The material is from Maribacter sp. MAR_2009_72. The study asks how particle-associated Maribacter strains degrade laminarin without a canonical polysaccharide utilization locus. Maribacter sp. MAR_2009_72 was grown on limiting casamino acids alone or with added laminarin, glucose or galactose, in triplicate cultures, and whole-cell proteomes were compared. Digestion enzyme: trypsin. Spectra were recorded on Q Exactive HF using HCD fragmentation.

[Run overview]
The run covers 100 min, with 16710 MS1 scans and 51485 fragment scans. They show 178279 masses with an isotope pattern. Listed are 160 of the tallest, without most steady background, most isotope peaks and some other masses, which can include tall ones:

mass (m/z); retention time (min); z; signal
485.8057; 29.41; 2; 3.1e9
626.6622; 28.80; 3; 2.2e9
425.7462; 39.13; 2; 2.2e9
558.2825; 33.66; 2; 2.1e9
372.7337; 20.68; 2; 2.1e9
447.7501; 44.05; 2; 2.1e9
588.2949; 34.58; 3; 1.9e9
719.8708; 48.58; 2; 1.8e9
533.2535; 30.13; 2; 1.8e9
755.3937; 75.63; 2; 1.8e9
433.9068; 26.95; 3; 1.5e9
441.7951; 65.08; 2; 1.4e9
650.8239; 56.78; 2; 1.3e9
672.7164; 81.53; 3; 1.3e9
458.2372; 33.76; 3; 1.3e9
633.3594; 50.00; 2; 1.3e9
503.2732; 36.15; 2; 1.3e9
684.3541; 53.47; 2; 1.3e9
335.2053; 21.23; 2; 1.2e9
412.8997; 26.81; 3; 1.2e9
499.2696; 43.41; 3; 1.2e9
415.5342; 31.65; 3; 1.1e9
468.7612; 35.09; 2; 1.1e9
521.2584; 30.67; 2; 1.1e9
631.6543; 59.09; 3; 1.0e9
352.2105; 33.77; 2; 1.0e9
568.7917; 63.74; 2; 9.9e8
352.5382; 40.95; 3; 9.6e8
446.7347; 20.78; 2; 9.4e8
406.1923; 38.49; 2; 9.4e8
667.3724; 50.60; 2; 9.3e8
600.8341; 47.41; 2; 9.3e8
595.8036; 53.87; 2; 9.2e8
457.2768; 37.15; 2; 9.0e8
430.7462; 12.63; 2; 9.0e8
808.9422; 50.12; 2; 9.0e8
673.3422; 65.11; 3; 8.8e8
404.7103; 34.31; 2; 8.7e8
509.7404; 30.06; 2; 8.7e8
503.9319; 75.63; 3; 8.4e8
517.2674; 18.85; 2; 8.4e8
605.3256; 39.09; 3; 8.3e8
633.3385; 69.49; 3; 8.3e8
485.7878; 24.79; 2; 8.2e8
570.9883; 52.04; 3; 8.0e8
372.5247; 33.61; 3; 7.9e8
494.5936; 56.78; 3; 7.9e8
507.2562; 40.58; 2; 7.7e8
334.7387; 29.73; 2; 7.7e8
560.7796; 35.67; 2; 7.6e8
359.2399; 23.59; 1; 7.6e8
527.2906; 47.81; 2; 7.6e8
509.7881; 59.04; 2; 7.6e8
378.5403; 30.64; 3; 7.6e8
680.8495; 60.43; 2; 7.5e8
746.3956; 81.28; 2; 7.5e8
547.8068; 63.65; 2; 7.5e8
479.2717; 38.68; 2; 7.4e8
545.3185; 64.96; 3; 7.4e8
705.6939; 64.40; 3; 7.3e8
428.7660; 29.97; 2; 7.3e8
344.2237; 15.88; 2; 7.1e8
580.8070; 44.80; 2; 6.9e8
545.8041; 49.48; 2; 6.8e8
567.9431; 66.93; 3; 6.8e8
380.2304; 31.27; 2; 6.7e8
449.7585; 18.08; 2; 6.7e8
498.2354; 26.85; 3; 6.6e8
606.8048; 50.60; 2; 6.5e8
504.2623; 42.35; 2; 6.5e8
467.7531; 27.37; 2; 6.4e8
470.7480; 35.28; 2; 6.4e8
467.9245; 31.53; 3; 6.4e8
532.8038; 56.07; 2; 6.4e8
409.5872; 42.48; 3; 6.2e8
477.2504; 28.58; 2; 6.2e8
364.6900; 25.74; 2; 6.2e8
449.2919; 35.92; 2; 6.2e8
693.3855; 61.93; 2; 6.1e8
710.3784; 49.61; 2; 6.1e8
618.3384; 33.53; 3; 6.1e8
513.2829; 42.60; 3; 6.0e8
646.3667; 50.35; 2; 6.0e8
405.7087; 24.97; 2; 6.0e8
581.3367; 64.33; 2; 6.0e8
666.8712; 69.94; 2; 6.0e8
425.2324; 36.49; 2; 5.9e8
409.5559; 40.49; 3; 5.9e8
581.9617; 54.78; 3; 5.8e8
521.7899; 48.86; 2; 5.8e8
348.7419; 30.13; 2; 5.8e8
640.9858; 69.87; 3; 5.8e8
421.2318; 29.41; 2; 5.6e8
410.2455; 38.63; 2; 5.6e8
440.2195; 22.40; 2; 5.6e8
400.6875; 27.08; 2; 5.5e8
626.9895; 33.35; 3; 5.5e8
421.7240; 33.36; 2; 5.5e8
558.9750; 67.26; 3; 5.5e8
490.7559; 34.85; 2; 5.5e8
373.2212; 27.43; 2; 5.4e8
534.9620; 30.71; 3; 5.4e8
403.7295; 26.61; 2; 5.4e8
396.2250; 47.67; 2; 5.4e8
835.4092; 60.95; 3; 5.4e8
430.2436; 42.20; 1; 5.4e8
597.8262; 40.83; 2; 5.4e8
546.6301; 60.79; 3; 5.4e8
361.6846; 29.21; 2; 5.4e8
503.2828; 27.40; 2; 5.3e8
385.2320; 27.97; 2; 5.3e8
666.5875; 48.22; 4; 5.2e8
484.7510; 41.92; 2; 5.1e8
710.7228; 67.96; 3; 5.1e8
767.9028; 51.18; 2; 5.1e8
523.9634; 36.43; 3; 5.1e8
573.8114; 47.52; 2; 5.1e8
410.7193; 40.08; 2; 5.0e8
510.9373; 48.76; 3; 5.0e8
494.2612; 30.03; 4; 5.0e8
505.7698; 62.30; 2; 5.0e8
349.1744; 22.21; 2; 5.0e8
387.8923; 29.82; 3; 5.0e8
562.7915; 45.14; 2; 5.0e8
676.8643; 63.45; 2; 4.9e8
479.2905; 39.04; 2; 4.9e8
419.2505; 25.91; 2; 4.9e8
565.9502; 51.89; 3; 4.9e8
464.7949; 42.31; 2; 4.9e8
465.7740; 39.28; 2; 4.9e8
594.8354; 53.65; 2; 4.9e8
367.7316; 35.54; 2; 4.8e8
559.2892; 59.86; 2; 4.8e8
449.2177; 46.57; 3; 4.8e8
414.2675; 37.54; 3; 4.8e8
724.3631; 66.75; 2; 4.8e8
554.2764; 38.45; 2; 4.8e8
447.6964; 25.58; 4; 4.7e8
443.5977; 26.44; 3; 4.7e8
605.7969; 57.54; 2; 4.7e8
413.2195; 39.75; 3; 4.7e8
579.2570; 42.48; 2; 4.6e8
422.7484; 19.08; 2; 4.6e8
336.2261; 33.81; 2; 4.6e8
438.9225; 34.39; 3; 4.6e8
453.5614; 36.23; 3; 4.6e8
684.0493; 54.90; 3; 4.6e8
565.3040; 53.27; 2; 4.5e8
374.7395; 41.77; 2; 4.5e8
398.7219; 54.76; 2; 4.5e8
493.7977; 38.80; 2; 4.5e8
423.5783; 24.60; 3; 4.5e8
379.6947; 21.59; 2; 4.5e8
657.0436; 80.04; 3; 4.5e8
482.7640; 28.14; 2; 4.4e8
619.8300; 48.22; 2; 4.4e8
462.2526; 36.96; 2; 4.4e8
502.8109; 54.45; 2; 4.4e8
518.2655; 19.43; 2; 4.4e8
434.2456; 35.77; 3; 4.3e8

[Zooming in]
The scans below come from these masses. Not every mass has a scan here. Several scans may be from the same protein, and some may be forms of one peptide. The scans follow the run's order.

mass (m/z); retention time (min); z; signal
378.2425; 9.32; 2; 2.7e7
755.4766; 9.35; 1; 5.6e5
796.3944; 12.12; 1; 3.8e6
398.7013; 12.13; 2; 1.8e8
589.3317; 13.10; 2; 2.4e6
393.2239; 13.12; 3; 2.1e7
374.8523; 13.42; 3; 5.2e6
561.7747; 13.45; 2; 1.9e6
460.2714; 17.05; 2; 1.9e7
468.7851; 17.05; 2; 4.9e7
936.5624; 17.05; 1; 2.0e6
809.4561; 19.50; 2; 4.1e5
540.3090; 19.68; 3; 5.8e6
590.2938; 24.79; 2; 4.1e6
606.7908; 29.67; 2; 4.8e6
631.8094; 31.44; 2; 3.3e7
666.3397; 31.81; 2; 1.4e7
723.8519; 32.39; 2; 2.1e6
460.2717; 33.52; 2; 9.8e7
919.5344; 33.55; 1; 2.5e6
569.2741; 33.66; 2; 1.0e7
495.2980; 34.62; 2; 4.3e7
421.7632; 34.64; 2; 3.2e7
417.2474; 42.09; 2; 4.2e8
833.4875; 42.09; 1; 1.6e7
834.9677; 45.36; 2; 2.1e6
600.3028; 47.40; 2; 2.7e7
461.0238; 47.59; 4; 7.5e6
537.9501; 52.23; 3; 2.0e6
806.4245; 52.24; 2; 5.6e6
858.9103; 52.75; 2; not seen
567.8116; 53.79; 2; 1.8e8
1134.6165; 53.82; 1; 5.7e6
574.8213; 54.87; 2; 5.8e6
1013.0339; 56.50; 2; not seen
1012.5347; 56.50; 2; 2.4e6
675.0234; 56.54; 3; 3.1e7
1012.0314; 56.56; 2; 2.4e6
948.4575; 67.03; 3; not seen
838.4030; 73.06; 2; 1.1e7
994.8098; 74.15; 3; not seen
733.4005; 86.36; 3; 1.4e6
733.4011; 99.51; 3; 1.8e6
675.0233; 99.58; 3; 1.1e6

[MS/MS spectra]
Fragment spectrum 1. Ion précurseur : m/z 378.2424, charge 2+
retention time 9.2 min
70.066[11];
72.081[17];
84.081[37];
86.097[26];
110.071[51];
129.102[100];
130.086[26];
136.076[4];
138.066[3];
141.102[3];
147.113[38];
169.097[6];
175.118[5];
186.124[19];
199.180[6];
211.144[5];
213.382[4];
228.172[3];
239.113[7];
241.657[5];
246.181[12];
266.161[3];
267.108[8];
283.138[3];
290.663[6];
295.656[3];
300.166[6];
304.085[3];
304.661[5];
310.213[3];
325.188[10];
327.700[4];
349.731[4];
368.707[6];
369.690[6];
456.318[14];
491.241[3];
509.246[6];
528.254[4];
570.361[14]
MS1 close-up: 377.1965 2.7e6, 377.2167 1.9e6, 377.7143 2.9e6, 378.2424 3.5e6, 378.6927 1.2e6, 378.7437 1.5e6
Peak identities:
ion	m/z
y1 +K	147.113
y2 +V	246.181
y4 +PI	456.318
y5 +N	570.361
y6^2+ +K	349.731
b2 +GK	186.124
b3 +N	300.166
y1-H2O	129.102
y1-NH3	130.086
y2-H2O	228.172
b2-NH3	169.097
b3-NH3	283.138
internal-PIV	310.213
internal-NPI	325.188
imm. P	70.066
imm. V	72.081
imm. K-NH3	84.081
imm. L/I	86.097
Best candidate: GKNPIVK
Confidence: 0.98
Not ruled out: n/a

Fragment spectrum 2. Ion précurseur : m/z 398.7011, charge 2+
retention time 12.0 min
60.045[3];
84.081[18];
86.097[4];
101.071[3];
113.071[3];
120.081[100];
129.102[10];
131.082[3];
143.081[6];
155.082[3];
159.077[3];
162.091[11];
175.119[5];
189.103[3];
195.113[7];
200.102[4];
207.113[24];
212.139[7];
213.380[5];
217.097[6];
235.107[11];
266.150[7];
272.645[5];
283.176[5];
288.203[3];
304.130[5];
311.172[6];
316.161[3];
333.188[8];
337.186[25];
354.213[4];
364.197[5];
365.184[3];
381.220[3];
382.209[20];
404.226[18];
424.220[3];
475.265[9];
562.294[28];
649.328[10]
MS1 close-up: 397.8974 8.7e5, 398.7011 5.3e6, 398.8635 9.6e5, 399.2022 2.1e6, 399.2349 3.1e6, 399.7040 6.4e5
Peak identities:
ion	m/z
y1 +R	175.119
y3 +GT	333.188
y4 +A	404.226
y5 +A	475.265
y6 +S	562.294
y7 +S	649.328
b2 +FS	235.107
y3-NH3	316.161
y6-H2O^2+	272.645
b2-H2O	217.097
b3-H2O	304.130
a2	207.113
internal-SA-CO	131.082
internal-AA	143.081
internal-SA	159.077
internal-AAG	200.102
imm. S	60.045
imm. F	120.081
Best candidate: FSSAAGTR
Confidence: 0.99
Not ruled out: n/a

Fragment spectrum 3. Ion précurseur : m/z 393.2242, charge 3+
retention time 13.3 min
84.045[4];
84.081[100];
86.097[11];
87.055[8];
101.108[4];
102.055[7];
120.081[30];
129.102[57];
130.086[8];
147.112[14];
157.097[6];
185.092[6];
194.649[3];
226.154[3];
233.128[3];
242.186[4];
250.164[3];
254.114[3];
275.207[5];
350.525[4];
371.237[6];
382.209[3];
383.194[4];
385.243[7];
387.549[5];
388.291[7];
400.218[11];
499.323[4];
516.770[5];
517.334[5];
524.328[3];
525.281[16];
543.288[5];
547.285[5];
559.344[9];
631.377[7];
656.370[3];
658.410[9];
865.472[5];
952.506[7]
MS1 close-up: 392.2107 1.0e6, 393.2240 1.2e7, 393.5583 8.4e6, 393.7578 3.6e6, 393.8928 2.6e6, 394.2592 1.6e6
Peak identities:
ion	m/z
y1 +K	147.112
y2 +K	275.207
y3 +L	388.291
y3^2+	194.649
y4 +E	517.334
y5 +N	631.377
y7 +SF	865.472
y8 +S	952.506
y9^2+ +P	525.281
y9^3+	350.525
b2 +KP	226.154
b3^2+ +S	157.097
b4 +S	400.218
b5 +F	547.285
y1-H2O	129.102
y1-NH3	130.086
y4-H2O	499.323
y4-H2O^2+	250.164
y9-NH3^2+	516.770
b4-H2O	382.209
b4-NH3	383.194
a1	101.108
prec-NH3^3+	387.549
internal-PS	185.092
internal-LK	242.186
imm. E-H2O	84.045
imm. K-NH3	84.081
imm. L/I	86.097
imm. N	87.055
imm. E	102.055
imm. F	120.081
Best candidate: KPSSFNELKK
Confidence: 0.99
Not ruled out: n/a

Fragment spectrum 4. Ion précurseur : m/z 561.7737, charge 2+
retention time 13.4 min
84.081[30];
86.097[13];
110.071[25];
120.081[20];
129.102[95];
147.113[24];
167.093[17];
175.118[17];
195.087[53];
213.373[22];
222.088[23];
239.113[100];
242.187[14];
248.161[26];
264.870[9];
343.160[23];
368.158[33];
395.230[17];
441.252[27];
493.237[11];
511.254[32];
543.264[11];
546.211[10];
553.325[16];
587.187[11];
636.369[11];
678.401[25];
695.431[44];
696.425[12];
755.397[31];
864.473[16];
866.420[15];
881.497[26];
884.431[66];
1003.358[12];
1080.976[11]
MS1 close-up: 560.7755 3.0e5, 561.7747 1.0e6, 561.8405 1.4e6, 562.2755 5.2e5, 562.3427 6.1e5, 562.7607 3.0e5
Peak identities:
ion	m/z
y1 +K	147.113
y2 +T	248.161
y3 +F	395.230
y7	755.397
y8 +E	884.431
y9^2+ +H	511.254
b2 +TH	239.113
b3 +E	368.158
y1-H2O	129.102
y8-H2O	866.420
imm. K-NH3	84.081
imm. H	110.071
imm. F	120.081
Best candidate: THETSTAFTK
Confidence: 0.99
Not ruled out: n/a

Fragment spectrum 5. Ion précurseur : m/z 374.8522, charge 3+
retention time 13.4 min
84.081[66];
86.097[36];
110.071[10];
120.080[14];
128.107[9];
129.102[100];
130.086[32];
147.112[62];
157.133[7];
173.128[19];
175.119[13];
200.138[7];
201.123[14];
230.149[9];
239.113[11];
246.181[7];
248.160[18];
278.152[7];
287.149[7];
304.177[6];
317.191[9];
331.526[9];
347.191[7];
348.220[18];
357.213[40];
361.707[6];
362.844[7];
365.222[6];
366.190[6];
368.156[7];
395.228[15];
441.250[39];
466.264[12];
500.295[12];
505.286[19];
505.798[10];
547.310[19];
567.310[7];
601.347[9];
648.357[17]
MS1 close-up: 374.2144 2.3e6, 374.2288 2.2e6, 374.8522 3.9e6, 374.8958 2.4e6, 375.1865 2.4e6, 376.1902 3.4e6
Same neutral mass as scan 4, in a different charge state and at about the same time. The peaks in common include that scan's b2, b3, y1, y2 and y3.
Peak identities:
ion	m/z
y1 +K	147.112
y2 +T	248.160
y3 +F	395.228
y4 +A	466.264
y5 +T	567.310
b2 +TH	239.113
b3 +E	368.156
y1-H2O	129.102
y1-NH3	130.086
y2-H2O	230.149
imm. K-NH3	84.081
imm. H	110.071
imm. F	120.080
Best candidate: THETSTAFTK
Confidence: 0.99
Not ruled out: n/a

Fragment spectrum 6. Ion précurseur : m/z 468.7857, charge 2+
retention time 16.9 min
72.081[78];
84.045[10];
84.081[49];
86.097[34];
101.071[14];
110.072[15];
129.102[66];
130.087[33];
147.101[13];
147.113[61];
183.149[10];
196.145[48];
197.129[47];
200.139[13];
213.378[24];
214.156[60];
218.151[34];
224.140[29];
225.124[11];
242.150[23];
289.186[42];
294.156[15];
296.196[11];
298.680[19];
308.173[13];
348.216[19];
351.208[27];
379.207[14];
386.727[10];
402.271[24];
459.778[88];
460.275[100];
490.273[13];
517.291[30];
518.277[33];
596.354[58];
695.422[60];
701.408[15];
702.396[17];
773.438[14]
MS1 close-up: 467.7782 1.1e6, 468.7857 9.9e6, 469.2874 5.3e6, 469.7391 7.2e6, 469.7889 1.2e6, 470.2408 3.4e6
Peak identities:
ion	m/z
y1 +K	147.113
y2 +A	218.151
y3 +A	289.186
y4 +I	402.271
y6 +GH	596.354
y6^2+	298.680
y7 +V	695.422
y7^2+	348.216
b2 +QL	242.150
y1-H2O	129.102
y1-NH3	130.087
y2-H2O	200.139
b2-H2O	224.140
b2-NH3	225.124
b5-H2O	517.291
b5-NH3	518.277
b7-H2O	701.408
b7-NH3	702.396
b7-H2O^2+	351.208
b8-NH3	773.438
b8-H2O^2+	386.727
a1	101.071
a2	214.156
prec-H2O^2+	459.778
prec-NH3^2+	460.275
internal-VGH	294.156
internal-GHI	308.173
internal-GHIA	379.207
imm. V	72.081
imm. Q-NH3	84.045
imm. K-NH3	84.081
imm. L/I	86.097
imm. H	110.072
Best candidate: QLVGHIAAK
Confidence: 0.99
Not ruled out: n/a

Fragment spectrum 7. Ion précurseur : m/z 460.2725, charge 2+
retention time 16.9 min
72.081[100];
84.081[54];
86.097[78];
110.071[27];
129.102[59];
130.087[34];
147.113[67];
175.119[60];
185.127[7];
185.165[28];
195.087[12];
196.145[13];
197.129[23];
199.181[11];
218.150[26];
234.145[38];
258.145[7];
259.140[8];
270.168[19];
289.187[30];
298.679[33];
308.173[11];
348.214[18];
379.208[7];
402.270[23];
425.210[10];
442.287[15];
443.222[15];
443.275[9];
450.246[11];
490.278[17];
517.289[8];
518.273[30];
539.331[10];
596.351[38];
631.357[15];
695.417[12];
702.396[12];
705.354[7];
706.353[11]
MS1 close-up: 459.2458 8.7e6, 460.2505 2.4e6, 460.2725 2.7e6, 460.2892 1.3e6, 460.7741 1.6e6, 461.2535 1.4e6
Compared with scan 6, the neutral mass is about 17.03 Da lighter. Shared peaks include scan 6's y1, y2, y3, y4, y6, y6^2+, y7 and y7^2+.
Peak identities:
ion	m/z
y1 +K	147.113
y2 +A	218.150
y3 +A	289.187
y4 +I	402.270
y5 +H	539.331
y5^2+	270.168
y6 +G	596.351
y6^2+	298.679
y7 +V	695.417
y7^2+	348.214
b5	518.273
b6 +I	631.357
b7 +A	702.396
y1-H2O	129.102
y1-NH3	130.087
a2	197.129
a5	490.278
internal-IA	185.127
internal-GH	195.087
internal-GHI	308.173
internal-GHIA	379.208
imm. V	72.081
imm. K-NH3	84.081
imm. L/I	86.097
imm. H	110.071
Best candidate: (pyro)-QLVGHIAAK
Confidence: 0.99
Not ruled out: n/a

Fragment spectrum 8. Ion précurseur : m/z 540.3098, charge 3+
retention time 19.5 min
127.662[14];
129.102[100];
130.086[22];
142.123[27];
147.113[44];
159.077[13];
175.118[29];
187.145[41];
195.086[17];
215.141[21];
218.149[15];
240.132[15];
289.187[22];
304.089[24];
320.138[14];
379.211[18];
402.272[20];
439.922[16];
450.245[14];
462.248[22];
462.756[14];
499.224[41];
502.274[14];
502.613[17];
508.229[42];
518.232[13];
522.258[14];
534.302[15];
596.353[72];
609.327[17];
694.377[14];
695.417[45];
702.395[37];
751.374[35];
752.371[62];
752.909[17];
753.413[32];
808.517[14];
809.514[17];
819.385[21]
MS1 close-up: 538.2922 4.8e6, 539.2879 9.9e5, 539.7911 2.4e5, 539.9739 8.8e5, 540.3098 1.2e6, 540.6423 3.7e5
Peak identities:
ion	m/z
y1 +K	147.113
y2 +A	218.149
y3 +A	289.187
y4 +I	402.272
y6 +GH	596.353
y7 +V	695.417
y8 +L	808.517
y13^2+	702.395
y14^2+ +T	752.909
b2 +LT	215.141
b8^2+	462.248
y1-H2O	129.102
y1-NH3	130.086
a2	187.145
prec-NH3^3+	534.302
internal-GHIA	379.211
y14^2+ M+1	753.413
y8 M+1	809.514
Best candidate: LTSHDKQLVGHIAAK with an M+1 precursor
Confidence: 0.99
Not ruled out: n/a

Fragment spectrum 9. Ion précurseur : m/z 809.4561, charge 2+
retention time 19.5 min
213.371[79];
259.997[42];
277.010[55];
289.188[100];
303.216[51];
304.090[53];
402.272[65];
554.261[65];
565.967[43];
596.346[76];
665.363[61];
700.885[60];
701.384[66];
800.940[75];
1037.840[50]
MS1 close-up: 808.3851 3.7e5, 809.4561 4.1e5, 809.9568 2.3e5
Relative to scan 6, this peptide measures about 681.34 Da heavier. Recurring here: scan 6's y3, y4 and y6.
Peak identities:
ion	m/z
y3 +AAK	289.188
y4 +I	402.272
y6 +GH	596.346
b5	554.261
b12^2+	665.363
b13^2+ +A	700.885
prec-NH3^2+	800.940
b13^2+ M+1	701.384
Best candidate: LTSHDKQLVGHIAAK
Confidence: 0.90
Not ruled out: n/a

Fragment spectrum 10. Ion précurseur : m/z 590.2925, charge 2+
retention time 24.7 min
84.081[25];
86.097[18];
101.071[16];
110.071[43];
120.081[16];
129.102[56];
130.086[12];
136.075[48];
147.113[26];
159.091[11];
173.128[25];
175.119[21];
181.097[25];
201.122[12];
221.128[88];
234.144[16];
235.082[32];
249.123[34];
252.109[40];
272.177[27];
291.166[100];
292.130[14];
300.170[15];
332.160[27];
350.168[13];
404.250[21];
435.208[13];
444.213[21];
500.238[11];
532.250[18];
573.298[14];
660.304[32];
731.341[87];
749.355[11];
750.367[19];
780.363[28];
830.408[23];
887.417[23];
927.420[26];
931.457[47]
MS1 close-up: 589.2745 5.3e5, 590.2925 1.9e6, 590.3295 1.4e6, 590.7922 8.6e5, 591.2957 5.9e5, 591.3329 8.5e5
Peak identities:
ion	m/z
y1 +R	175.119
y4 +ENN	532.250
y5 +Q	660.304
y6 +A	731.341
y7 +V	830.408
y8 +T	931.457
b2 +TF	249.123
b3 +T	350.168
b3-H2O	332.160
a2	221.128
imm. Q	101.071
imm. F	120.081
Best candidate: TFTVAQENNR
Confidence: 0.99
Not ruled out: n/a

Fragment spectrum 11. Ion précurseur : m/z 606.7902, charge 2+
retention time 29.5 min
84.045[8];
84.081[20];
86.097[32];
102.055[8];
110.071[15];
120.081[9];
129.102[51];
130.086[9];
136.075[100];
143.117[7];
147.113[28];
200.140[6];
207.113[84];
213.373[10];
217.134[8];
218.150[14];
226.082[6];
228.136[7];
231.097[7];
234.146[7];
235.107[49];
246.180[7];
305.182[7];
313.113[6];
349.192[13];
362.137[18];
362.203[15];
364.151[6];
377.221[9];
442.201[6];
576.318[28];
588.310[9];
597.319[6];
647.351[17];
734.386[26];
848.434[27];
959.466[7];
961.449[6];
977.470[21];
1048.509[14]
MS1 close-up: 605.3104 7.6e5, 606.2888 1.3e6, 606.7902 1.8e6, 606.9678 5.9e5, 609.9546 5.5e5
Peak identities:
ion	m/z
y1 +K	147.113
y2 +A	218.150
y3 +M	349.192
y6 +GGL	576.318
y7 +A	647.351
y8 +S	734.386
y9 +N	848.434
y10 +E	977.470
y11 +A	1048.509
b2 +YA	235.107
b3 +E	364.151
y1-H2O	129.102
y1-NH3	130.086
y2-H2O	200.140
y10-H2O	959.466
a2	207.113
internal-GGL	228.136
imm. E-H2O	84.045
imm. K-NH3	84.081
imm. L/I	86.097
imm. E	102.055
imm. Y	136.075
Best candidate: YAENSAGGLMAK with an M+1 precursor
Confidence: 0.99
Not ruled out: n/a

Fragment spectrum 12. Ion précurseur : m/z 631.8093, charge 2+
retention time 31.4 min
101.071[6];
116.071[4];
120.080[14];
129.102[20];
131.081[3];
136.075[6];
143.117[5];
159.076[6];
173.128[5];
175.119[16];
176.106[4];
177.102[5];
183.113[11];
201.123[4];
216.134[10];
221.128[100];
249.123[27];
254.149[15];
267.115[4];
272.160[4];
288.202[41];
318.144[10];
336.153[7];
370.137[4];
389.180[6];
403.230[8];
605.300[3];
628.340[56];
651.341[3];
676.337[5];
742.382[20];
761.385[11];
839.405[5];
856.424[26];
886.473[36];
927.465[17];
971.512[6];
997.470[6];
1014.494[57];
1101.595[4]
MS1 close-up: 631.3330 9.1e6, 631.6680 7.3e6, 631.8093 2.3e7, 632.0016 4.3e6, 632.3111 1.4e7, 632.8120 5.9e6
Peak identities:
ion	m/z
y1 +R	175.119
y2 +L	288.202
y3 +D	403.230
y5 +PQ	628.340
y6 +N	742.382
y7 +N	856.424
y8 +A	927.465
y9 +S	1014.494
b2 +TF	249.123
b3 +S	336.153
y7-NH3	839.405
y9-NH3	997.470
b3-H2O	318.144
b4-H2O	389.180
a2	221.128
internal-SA-CO	131.081
internal-SA	159.076
imm. Q	101.071
imm. F	120.080
Best candidate: TFSANNPQDLR
Confidence: 0.99
Not ruled out: n/a

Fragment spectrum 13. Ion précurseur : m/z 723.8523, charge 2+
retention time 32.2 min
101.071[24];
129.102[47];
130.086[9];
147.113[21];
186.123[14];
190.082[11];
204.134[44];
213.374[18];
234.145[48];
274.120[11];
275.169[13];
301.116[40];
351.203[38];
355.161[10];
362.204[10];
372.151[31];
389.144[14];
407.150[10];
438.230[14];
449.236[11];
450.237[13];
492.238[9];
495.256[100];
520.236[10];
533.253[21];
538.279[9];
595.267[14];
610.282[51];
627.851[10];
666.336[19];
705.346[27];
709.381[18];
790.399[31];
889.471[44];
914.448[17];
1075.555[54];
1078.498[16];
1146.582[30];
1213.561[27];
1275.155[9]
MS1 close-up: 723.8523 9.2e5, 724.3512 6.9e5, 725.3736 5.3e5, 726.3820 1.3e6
Peak identities:
ion	m/z
y1 +K	147.113
y2 +S	234.145
y5 +PSD	533.253
y7 +TR	790.399
y8 +V	889.471
y9 +W	1075.555
y9^2+	538.279
y10 +A	1146.582
y12^2+ +GQ	666.336
b3 +DGQ	301.116
b4 +A	372.151
b8	914.448
b11 +PSD	1213.561
y1-H2O	129.102
y1-NH3	130.086
imm. Q	101.071
Best candidate: DGQAWVTRPSDSK
Confidence: 0.99
Not ruled out: n/a

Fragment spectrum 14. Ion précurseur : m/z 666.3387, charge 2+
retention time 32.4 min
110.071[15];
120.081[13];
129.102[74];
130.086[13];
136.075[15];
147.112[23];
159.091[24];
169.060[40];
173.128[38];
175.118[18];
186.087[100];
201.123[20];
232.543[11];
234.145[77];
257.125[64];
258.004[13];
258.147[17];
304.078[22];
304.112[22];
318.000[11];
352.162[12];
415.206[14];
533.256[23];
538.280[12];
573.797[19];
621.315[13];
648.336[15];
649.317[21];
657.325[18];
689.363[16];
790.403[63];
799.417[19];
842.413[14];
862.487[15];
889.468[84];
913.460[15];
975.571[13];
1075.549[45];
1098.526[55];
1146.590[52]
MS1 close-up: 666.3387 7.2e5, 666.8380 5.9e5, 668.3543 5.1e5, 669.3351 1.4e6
Relative to scan 13, the neutral mass is about 115.03 Da lighter. Recurring here: scan 13's y1, y2, y5, y7, y8, y9, y9^2+ and y10. Moved by the same mass: that scan's b3 to 186.087 (b2 here), b4 to 257.125 (b3 here), b8 to 799.417 (b7 here), b11 to 1098.526 (b10 here).
Peak identities:
ion	m/z
y1 +K	147.112
y2 +S	234.145
y5 +PSD	533.256
y6 +R	689.363
y7 +T	790.403
y8 +V	889.468
y9 +W	1075.549
y9^2+	538.280
y10 +A	1146.590
y10^2+	573.797
b2 +GQ	186.087
b3 +A	257.125
b7	799.417
b10 +PSD	1098.526
y1-H2O	129.102
y1-NH3	130.086
b2-NH3	169.060
prec-H2O^2+	657.325
internal-VT-CO	173.128
internal-VT	201.123
imm. W	159.091
Best candidate: GQAWVTRPSDSK
Confidence: 0.99
Not ruled out: n/a

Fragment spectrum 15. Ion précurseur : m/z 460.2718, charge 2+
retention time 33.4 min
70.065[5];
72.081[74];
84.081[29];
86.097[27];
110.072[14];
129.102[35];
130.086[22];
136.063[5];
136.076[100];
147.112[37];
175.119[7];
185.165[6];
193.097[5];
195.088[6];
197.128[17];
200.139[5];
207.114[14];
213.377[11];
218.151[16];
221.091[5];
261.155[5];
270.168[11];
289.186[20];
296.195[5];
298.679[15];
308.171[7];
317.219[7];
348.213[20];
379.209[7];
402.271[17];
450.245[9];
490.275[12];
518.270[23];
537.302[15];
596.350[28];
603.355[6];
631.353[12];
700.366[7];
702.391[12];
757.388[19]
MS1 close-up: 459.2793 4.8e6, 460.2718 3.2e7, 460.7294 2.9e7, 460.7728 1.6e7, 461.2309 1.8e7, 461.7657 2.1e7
Same precursor as scan 7, but 16 min later. Shared peaks include scan 7's y1, y2, y3, y4, y5^2+, y6, y6^2+ and y7^2+.
Peak identities:
ion	m/z
y1 +K	147.112
y2 +A	218.151
y3 +A	289.186
y4 +I	402.271
y5^2+ +H	270.168
y6 +G	596.350
y6^2+	298.679
y7^2+ +V	348.213
b5	518.270
b6 +I	631.353
b7 +A	702.391
y1-H2O	129.102
y1-NH3	130.086
y2-H2O	200.139
b2-H2O	207.114
a2	197.128
a3	296.195
a5	490.275
internal-GH	195.088
internal-GHI	308.171
internal-GHIA	379.209
imm. V	72.081
imm. K-NH3	84.081
imm. L/I	86.097
imm. H	110.072
Best candidate: (pyro)-QLVGHIAAK
Confidence: 0.99
Not ruled out: n/a

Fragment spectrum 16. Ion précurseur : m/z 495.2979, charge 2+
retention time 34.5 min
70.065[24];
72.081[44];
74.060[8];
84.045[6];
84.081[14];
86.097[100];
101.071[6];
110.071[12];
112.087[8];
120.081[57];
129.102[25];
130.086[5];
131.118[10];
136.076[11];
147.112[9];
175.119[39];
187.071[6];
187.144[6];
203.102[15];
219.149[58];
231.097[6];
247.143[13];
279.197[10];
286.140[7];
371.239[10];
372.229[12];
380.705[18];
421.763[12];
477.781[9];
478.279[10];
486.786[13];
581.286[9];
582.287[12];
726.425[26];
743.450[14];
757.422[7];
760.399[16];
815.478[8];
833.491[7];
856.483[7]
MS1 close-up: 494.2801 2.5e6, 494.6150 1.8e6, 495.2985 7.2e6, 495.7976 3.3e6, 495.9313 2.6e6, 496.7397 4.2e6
Peak identities:
ion	m/z
y1 +R	175.119
y4^2+ +ILR	279.197
y6 +GE	743.450
y6^2+	372.229
y7^2+ +V	421.763
b2 +FV	247.143
b7	815.478
y6-NH3	726.425
a2	219.149
prec-NH3^2+	486.786
internal-GE	187.071
internal-VGE	286.140
imm. V	72.081
imm. E-H2O	84.045
imm. L/I	86.097
imm. R-NH3	112.087
imm. F	120.081
Best candidate: FVGEILRR
Confidence: 0.99
Not ruled out: n/a

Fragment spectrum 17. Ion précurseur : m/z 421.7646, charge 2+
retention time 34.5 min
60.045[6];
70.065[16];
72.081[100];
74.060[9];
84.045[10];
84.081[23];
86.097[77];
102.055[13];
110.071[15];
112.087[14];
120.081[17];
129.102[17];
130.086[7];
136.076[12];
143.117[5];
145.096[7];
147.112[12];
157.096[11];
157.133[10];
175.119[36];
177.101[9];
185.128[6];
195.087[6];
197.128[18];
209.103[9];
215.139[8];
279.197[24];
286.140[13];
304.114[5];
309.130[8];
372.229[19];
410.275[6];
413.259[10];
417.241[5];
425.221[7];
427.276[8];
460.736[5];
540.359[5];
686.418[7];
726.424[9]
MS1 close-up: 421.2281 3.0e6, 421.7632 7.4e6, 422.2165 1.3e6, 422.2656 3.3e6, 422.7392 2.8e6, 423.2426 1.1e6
Relative to scan 16, this peptide measures about 147.07 Da lighter. The two peak together, so the shorter may have broken off the longer in the ion source. The peaks in common include scan 16's y1, y4^2+ and y6^2+.
Peak identities:
ion	m/z
y1 +R	175.119
y4^2+ +ILR	279.197
y6^2+ +GE	372.229
b2 +VG	157.096
b3 +E	286.140
y3-NH3	427.276
y4-NH3	540.359
y6-NH3	726.424
a2	129.102
imm. V	72.081
imm. E-H2O	84.045
imm. L/I	86.097
imm. E	102.055
imm. R-NH3	112.087
Best candidate: VGEILRR
Confidence: 0.90
Not ruled out: n/a

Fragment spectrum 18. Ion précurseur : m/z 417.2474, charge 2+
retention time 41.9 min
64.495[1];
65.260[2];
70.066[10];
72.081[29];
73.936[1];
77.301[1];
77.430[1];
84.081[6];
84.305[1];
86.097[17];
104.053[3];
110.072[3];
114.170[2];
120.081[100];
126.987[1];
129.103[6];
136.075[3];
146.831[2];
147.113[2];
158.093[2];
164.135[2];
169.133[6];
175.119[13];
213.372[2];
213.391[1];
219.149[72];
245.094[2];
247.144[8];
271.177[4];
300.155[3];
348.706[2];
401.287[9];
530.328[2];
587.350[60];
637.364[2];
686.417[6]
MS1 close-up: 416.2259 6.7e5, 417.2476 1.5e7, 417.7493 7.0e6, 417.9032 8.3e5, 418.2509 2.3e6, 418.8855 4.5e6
Against scan 16, the neutral mass is about 156.10 Da lighter. Shared peaks include scan 16's b2 and y1. Moved by the same mass: that scan's y6 to 587.350 (y5 here).
Peak identities:
ion	m/z
y1 +R	175.119
y3 +IL	401.287
y4 +E	530.328
y5 +G	587.350
y6 +V	686.417
b2 +FV	247.144
y1-NH3	158.093
y2-NH3	271.177
a2	219.149
internal-GEI	300.155
imm. V	72.081
imm. L/I	86.097
imm. F	120.081
Best candidate: FVGEILR
Confidence: 0.99
Not ruled out: n/a

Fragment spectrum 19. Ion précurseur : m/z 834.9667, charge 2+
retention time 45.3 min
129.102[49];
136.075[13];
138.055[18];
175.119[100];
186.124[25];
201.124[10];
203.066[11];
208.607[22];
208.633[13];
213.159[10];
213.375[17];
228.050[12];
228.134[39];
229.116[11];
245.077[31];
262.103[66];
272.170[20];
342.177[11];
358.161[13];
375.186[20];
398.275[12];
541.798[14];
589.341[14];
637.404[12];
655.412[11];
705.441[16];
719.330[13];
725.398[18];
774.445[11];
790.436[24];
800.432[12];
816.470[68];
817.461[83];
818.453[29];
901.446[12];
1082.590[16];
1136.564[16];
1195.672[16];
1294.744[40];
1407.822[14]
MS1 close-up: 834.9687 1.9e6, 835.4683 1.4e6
Peak identities:
ion	m/z
y2 +NE	262.103
y3 +I	375.186
b2 +GK	186.124
b4 +VI	398.275
b7 +GTV	655.412
b11	1082.590
b11^2+	541.798
b12 +L	1195.672
b13 +V	1294.744
b14 +I	1407.822
y2-NH3	245.077
y3-NH3	358.161
b7-H2O	637.404
b12-H2O^2+	589.341
Best candidate: GKVIGTVANNQLVINE
Confidence: 0.90
Not ruled out: n/a

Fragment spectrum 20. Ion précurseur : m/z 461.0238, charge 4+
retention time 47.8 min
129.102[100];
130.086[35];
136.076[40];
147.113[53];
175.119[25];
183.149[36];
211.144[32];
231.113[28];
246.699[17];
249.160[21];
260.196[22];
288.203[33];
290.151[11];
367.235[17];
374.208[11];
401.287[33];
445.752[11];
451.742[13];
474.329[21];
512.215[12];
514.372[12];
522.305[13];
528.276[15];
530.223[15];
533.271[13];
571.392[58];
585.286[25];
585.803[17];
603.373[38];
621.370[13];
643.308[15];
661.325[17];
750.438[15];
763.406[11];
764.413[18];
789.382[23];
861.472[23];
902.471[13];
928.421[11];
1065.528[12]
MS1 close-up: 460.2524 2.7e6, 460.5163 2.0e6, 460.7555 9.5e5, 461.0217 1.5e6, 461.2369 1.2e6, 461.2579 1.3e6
Peak identities:
ion	m/z
y1 +K	147.113
y5	661.325
y6 +Q	789.382
y7 +I	902.471
y7^2+	451.742
y8 +Y	1065.528
y8^2+	533.271
y1-H2O	129.102
y1-NH3	130.086
y5-H2O	643.308
internal-PLY	374.208
imm. Y	136.076
Best candidate: IKPLLPLYIQDENRK with an M+1 precursor
Confidence: 0.90
Not ruled out: n/a

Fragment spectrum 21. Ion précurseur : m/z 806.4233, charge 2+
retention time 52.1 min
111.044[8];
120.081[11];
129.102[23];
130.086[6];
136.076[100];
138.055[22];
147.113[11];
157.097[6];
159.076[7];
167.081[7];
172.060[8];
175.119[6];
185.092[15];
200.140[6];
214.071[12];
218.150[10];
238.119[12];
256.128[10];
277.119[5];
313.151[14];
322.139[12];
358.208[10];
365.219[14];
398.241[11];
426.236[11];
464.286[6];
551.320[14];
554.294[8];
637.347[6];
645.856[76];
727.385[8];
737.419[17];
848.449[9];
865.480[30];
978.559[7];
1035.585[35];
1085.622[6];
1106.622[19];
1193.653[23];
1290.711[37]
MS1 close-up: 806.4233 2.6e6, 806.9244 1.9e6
Peak identities:
ion	m/z
y1 +K	147.113
y2 +A	218.150
y3 +F	365.219
y4 +V	464.286
y5 +S	551.320
y7 +SV	737.419
y8 +Q	865.480
y9 +I	978.559
y10 +G	1035.585
y11 +A	1106.622
y12 +S	1193.653
y13 +P	1290.711
y13^2+	645.856
y14^2+ +Y	727.385
b2 +TG	159.076
b3 +Y	322.139
y1-H2O	129.102
y1-NH3	130.086
y2-H2O	200.140
y8-NH3	848.449
y13-NH3^2+	637.347
internal-PS-CO	157.097
internal-PS-H2O	167.081
internal-PS	185.092
internal-PSA-H2O	238.119
internal-PSA	256.128
internal-PSAG	313.151
internal-PSAGI	426.236
internal-PSAGIQ	554.294
imm. F	120.081
imm. Y	136.076
Best candidate: TGYPSAGIQSVSVFAK
Confidence: 0.99
Not ruled out: n/a

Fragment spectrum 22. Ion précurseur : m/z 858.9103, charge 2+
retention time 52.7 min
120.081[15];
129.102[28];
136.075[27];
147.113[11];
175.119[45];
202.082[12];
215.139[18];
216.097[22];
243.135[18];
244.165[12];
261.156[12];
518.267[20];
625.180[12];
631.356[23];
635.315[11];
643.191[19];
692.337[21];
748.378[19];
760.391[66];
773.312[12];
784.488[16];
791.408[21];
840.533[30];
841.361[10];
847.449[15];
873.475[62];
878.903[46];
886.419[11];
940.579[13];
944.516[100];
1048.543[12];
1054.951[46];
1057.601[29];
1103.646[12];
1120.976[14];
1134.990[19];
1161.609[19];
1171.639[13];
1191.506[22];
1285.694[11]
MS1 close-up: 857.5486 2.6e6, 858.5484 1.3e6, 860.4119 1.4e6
Peak identities:
ion	m/z
y1 +R	175.119
y5	518.267
y6 +L	631.356
y7 +E	760.391
y8 +I	873.475
y9 +A	944.516
y10 +L	1057.601
y11 +N	1171.639
y12 +N	1285.694
b8	773.312
y13-NH3^2+	692.337
b7-NH3	643.191
internal-GSG	202.082
internal-IE-CO	215.139
internal-NT	216.097
internal-IE	243.135
Best candidate: DGSGDNNLAIELNTGAR
Confidence: 0.99
Not ruled out: n/a

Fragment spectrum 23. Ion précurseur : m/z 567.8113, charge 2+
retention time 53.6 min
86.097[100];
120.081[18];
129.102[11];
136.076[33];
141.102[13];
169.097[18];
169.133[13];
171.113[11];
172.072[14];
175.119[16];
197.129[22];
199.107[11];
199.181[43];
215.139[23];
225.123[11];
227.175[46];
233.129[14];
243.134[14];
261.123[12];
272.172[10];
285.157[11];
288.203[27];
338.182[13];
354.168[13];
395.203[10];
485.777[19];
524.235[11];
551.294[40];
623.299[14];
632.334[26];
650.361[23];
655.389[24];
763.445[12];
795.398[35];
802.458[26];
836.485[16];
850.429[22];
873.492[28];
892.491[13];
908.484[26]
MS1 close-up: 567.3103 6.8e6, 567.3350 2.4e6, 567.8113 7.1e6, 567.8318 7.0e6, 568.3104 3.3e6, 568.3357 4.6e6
Peak identities:
ion	m/z
y1 +R	175.119
y2 +Y	338.182
y3 +G	395.203
y5 +GV	551.294
y6 +V	650.361
y7 +L	763.445
y8 +E	892.491
b2 +EL	243.134
b2-H2O	225.123
b3-H2O	354.168
a2	215.139
imm. L/I	86.097
imm. Y	136.076
Best candidate: ELELVGVGYR
Confidence: 0.99
Not ruled out: n/a

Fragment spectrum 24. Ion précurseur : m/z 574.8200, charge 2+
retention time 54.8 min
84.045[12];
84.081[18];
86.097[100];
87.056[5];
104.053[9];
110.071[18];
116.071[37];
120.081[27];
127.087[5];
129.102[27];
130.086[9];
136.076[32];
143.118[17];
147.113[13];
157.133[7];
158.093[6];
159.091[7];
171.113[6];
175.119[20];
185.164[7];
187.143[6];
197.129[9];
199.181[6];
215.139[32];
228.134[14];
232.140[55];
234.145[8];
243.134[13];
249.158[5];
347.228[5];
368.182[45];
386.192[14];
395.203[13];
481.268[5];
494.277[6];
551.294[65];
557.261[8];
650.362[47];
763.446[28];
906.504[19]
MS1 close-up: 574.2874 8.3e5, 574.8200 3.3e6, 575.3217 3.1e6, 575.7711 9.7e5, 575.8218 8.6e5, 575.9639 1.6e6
Compared with scan 23, the neutral mass is about 14.02 Da heavier. The peaks in common include scan 23's b2, y1, y3, y5, y6 and y7. Shifted by that mass: scan 23's y8 to 906.504.
Peak identities:
ion	m/z
y1 +R	175.119
y3 +GY	395.203
y4 +V	494.277
y5 +G	551.294
y6 +V	650.362
y7 +L	763.446
y8 +E(me)	906.504
b2 +EL	243.134
b3 +E(me)	386.192
y1-NH3	158.093
b3-H2O	368.182
b4-H2O	481.268
a2	215.139
imm. E-H2O	84.045
imm. L/I	86.097
imm. Y	136.076
Best candidate: ELE(me)LVGVGYR
Confidence: 0.90
Not ruled out: n/a

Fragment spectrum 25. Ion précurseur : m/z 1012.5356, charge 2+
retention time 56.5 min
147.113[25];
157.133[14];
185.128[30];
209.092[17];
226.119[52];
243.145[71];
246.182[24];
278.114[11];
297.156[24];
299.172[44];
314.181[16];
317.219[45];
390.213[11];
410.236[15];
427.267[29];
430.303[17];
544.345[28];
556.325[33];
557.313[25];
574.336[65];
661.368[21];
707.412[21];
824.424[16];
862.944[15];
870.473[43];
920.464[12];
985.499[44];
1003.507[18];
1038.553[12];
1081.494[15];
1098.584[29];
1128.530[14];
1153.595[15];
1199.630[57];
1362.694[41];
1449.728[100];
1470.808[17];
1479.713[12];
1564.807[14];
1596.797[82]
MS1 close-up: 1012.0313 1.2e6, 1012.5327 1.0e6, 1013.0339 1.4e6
Peak identities:
ion	m/z
y1 +K	147.113
y2 +V	246.182
y3 +A	317.219
y4 +I	430.303
y5 +N	544.345
y6 +Y	707.412
y7 +Y	870.473
y8 +D	985.499
y9 +L	1098.584
y10 +T	1199.630
y11 +Y	1362.694
y12 +S	1449.728
y13 +F	1596.797
y14^2+ +K	862.944
b2 +IA	185.128
b3 +N	299.172
b4 +K	427.267
b5 +F	574.336
b6 +S	661.368
b7 +Y	824.424
b9 +TL	1038.553
b10 +D	1153.595
b12 +YY	1479.713
b4-NH3	410.236
b5-H2O	556.325
b5-NH3	557.313
a2	157.133
internal-NK	243.145
internal-YN	278.114
internal-ANK	314.181
internal-NKF	390.213
Best candidate: IANKFSYTLDYYNIAVK with an M+1 precursor
Confidence: 0.99
Not ruled out: n/a

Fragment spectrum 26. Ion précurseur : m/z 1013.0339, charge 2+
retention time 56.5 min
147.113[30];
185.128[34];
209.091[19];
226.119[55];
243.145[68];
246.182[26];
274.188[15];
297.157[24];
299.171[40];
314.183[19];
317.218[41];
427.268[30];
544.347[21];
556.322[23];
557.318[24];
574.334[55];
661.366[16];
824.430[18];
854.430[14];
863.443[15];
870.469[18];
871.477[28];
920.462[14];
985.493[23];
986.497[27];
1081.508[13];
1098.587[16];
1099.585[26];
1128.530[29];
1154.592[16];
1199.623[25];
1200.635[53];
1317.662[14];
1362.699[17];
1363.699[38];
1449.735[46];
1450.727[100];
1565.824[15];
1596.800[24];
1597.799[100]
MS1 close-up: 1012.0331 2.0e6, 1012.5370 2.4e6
Peak identities:
ion	m/z
y1 +K	147.113
y2 +V	246.182
y3 +A	317.218
y5 +NI	544.347
y7 +YY	870.469
y8 +D	985.493
y9 +L	1098.587
y10 +T	1199.623
y11 +Y	1362.699
y12 +S	1449.735
y13 +F	1596.800
b2 +IA	185.128
b3 +N	299.171
b4 +K	427.268
b5 +F	574.334
b6 +S	661.366
b7 +Y	824.430
y14-NH3^2+	854.430
b5-H2O	556.322
b5-NH3	557.318
internal-NK	243.145
internal-ANK	314.183
y7 M+1	871.477
y8 M+1	986.497
y9 M+1	1099.585
y10 M+1	1200.635
y11 M+1	1363.699
y12 M+1	1450.727
y13 M+1	1597.799
Best candidate: IANKFSYTLDYYNIAVK with an M+2 precursor
Confidence: 0.99
Not ruled out: n/a

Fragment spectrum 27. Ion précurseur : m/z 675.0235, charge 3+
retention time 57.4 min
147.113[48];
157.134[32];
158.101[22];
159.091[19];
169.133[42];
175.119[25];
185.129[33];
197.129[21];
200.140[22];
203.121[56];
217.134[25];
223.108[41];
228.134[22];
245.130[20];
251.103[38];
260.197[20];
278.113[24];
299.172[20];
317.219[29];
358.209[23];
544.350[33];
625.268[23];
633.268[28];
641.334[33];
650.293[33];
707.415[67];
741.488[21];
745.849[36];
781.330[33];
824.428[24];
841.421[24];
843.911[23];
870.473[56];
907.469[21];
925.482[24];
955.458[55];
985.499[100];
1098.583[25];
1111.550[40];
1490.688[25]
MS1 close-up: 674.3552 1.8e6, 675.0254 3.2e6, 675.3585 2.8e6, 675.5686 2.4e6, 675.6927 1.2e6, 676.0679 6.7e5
Peak identities:
ion	m/z
y1 +K	147.113
y3 +AV	317.219
y5 +NI	544.350
y6 +Y	707.415
y7 +Y	870.473
y8 +D	985.499
y9 +L	1098.583
b2 +IA	185.129
b3 +N	299.172
b7	824.428
b8 +T	925.482
b8-H2O	907.469
a2	157.134
Best candidate: IANKFSYTLDYYNIAVK
Confidence: 0.99
Not ruled out: n/a

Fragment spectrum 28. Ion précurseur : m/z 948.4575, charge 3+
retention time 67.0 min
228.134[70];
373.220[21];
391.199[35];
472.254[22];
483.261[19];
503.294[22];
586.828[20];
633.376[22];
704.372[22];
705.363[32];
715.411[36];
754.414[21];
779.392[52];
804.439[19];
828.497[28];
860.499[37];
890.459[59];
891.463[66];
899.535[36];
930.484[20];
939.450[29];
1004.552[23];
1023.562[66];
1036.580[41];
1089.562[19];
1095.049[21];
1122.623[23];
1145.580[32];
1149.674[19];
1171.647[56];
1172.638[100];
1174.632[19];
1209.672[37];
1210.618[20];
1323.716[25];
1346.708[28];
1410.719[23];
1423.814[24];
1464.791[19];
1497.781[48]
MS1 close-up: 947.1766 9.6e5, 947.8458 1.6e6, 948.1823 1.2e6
Peak identities:
ion	m/z
y7	715.411
y8 +I	828.497
y9 +A	899.535
y10 +H	1036.580
y11 +I	1149.674
y14 +AED	1464.791
y20^2+	1095.049
y21^2+ +T	1145.580
b2 +IN	228.134
b3 +Y	391.199
Best candidate: INYYTTTEEYTAEDIHAIGLAEVAR
Confidence: 0.90
Not ruled out: n/a

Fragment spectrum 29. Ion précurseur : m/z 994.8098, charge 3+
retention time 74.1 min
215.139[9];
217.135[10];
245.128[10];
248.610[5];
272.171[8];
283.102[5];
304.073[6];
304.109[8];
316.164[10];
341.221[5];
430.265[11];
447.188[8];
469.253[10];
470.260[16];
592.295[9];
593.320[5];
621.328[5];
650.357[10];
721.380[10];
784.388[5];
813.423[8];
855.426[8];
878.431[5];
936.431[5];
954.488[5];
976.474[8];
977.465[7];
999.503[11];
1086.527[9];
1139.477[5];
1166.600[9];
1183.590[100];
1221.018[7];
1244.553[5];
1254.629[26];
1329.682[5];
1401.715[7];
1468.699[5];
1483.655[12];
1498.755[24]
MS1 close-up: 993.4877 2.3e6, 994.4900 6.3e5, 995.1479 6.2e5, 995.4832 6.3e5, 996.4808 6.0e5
Peak identities:
ion	m/z
y5	650.357
y6 +Y	813.423
y7 +W	999.503
y8 +S	1086.527
y9 +P	1183.590
y9^2+	592.295
y10 +A	1254.629
y11 +F	1401.715
y12 +P	1498.755
b5	621.328
b6 +Y	784.388
b7 +A	855.426
b8 +V	954.488
b13	1483.655
internal-TL	215.139
internal-PF-CO	217.135
internal-PF	245.128
internal-PFA	316.164
Best candidate: SKEYIYAVDENGNPFAPSWYTLNFR with an M+1 precursor
Confidence: 0.95
Not ruled out: n/a

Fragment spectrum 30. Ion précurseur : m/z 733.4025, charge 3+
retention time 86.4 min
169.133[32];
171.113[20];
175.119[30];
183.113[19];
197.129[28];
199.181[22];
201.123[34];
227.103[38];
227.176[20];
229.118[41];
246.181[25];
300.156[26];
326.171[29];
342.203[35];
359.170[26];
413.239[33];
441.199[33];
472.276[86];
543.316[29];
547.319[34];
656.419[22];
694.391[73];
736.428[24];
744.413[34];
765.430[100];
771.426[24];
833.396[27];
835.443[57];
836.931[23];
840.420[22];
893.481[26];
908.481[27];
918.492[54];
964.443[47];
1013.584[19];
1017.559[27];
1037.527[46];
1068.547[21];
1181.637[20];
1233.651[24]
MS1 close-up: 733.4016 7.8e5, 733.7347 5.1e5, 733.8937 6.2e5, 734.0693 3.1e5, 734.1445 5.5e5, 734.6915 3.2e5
Peak identities:
ion	m/z
y2 +VK	246.181
y4 +PE	472.276
y5 +A	543.316
y7 +DL	771.426
y8 +F	918.492
y9 +V	1017.559
y15^2+	836.931
y16^2+ +L	893.481
b2 +LD	229.118
b3 +L	342.203
b4 +A	413.239
b10	1068.547
b11 +I	1181.637
a2	201.123
internal-DLA	300.156
internal-PEV	326.171
Best candidate: LDLALGFSHNIVFDLAPEVK
Confidence: 0.99
Not ruled out: n/a

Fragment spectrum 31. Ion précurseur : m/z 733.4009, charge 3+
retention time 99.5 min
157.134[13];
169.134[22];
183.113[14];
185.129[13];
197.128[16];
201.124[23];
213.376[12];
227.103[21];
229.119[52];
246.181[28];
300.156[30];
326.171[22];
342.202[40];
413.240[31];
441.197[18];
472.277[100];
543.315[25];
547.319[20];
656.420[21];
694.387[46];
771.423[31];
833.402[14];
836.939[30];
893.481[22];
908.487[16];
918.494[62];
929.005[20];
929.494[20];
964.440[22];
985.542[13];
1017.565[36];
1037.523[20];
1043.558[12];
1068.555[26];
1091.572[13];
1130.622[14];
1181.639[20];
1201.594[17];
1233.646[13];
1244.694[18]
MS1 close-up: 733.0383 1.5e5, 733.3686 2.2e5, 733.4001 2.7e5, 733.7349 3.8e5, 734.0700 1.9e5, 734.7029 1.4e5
The same precursor as scan 30, but 13 min later. The peaks in common include scan 30's y2, y4, y5, y7, y8, y9, y15^2+ and y16^2+.
Peak identities:
ion	m/z
y2 +VK	246.181
y4 +PE	472.277
y5 +A	543.315
y7 +DL	771.423
y8 +F	918.494
y9 +V	1017.565
y11 +NI	1244.694
y15^2+	836.939
y16^2+ +L	893.481
y17^2+ +A	929.005
y18^2+ +L	985.542
b2 +LD	229.119
b3 +L	342.202
b4 +A	413.240
b10	1068.555
b11 +I	1181.639
a2	201.124
internal-LA-CO	157.134
internal-LA	185.129
internal-PE	227.103
internal-DLA	300.156
internal-PEV	326.171
Best candidate: LDLALGFSHNIVFDLAPEVK
Confidence: 0.99
Not ruled out: n/a

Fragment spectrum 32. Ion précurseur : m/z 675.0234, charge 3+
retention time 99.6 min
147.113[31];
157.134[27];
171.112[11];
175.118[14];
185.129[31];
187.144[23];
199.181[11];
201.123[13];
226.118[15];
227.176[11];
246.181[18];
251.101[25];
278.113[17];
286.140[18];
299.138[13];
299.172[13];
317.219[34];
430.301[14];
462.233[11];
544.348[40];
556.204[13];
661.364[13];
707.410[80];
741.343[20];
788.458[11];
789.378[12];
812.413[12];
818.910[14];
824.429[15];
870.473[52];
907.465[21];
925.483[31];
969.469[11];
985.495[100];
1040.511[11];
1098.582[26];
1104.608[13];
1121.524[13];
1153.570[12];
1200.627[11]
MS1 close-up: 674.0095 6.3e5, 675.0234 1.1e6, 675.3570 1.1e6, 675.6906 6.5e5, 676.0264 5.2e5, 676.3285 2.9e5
Same precursor as scan 27, but 42 min later. The peaks in common include that scan's b8, y1, y3, y5, y6, y7, y8 and y9.
Peak identities:
ion	m/z
y1 +K	147.113
y2 +V	246.181
y3 +A	317.219
y4 +I	430.301
y5 +N	544.348
y6 +Y	707.410
y7 +Y	870.473
y8 +D	985.495
y9 +L	1098.582
b2 +IA	185.129
b3 +N	299.172
b6 +KFS	661.364
b7 +Y	824.429
b8 +T	925.483
b8-H2O	907.465
a2	157.134
internal-AV	171.112
internal-SY	251.101
internal-YN	278.113
internal-YNIA	462.233
internal-DYYN	556.204
Best candidate: IANKFSYTLDYYNIAVK
Confidence: 0.99
Not ruled out: n/a

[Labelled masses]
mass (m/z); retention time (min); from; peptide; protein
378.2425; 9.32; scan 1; GKNPIVK; rplF
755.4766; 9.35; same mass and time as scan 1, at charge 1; GKNPIVK; rplF
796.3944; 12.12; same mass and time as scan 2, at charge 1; FSSAAGTR; -
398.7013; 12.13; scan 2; FSSAAGTR; -
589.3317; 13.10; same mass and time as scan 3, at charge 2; KPSSFNELKK; -
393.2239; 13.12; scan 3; KPSSFNELKK; -
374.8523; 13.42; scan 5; THETSTAFTK; -
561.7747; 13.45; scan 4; THETSTAFTK; -
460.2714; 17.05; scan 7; (pyro)-QLVGHIAAK; rplF
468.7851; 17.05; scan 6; QLVGHIAAK; rplF
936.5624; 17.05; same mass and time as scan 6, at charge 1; QLVGHIAAK; rplF
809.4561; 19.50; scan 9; LTSHDKQLVGHIAAK; rplF
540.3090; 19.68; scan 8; LTSHDKQLVGHIAAK with an M+1 precursor; rplF
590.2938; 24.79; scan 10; TFTVAQENNR; -
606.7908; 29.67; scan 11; YAENSAGGLMAK with an M+1 precursor; -
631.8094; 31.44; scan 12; TFSANNPQDLR; -
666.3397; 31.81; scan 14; GQAWVTRPSDSK; rplF
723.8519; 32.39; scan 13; DGQAWVTRPSDSK; rplF
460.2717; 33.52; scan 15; (pyro)-QLVGHIAAK; rplF
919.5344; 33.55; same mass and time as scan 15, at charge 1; (pyro)-QLVGHIAAK; rplF
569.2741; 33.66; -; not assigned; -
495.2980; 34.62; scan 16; FVGEILRR; rplF
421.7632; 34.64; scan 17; VGEILRR; rplF
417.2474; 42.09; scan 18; FVGEILR; rplF
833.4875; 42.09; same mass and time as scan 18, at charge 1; FVGEILR; rplF
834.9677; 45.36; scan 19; GKVIGTVANNQLVINE; -
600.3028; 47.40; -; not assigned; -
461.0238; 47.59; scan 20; IKPLLPLYIQDENRK with an M+1 precursor; -
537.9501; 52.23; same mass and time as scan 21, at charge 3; TGYPSAGIQSVSVFAK; -
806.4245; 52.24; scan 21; TGYPSAGIQSVSVFAK; -
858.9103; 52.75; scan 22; DGSGDNNLAIELNTGAR; -
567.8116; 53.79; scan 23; ELELVGVGYR; rplF
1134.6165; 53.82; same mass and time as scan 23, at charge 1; ELELVGVGYR; rplF
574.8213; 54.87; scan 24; ELE(me)LVGVGYR; rplF
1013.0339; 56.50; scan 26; IANKFSYTLDYYNIAVK with an M+2 precursor; -
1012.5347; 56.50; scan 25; IANKFSYTLDYYNIAVK with an M+1 precursor; -
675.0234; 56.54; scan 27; IANKFSYTLDYYNIAVK; -
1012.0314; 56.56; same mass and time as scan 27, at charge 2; IANKFSYTLDYYNIAVK; -
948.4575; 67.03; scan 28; INYYTTTEEYTAEDIHAIGLAEVAR; -
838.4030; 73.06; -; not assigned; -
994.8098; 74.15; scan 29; SKEYIYAVDENGNPFAPSWYTLNFR with an M+1 precursor; -
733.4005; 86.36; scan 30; LDLALGFSHNIVFDLAPEVK; rplF
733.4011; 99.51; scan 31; LDLALGFSHNIVFDLAPEVK; rplF
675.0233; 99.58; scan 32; IANKFSYTLDYYNIAVK; -

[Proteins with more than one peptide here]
- Scans 1, 6, 7, 8, 9, 13, 14, 15, 16, 17, 18, 23, 24, 30 and 31: 10 peptides of Large ribosomal subunit protein uL6 (rplF, A0A1H4NBF3, Maribacter dokdonensis). These scans cover residues 46-58, 85-94, 102-121, 129-150 and 167-174 of its 180 residues.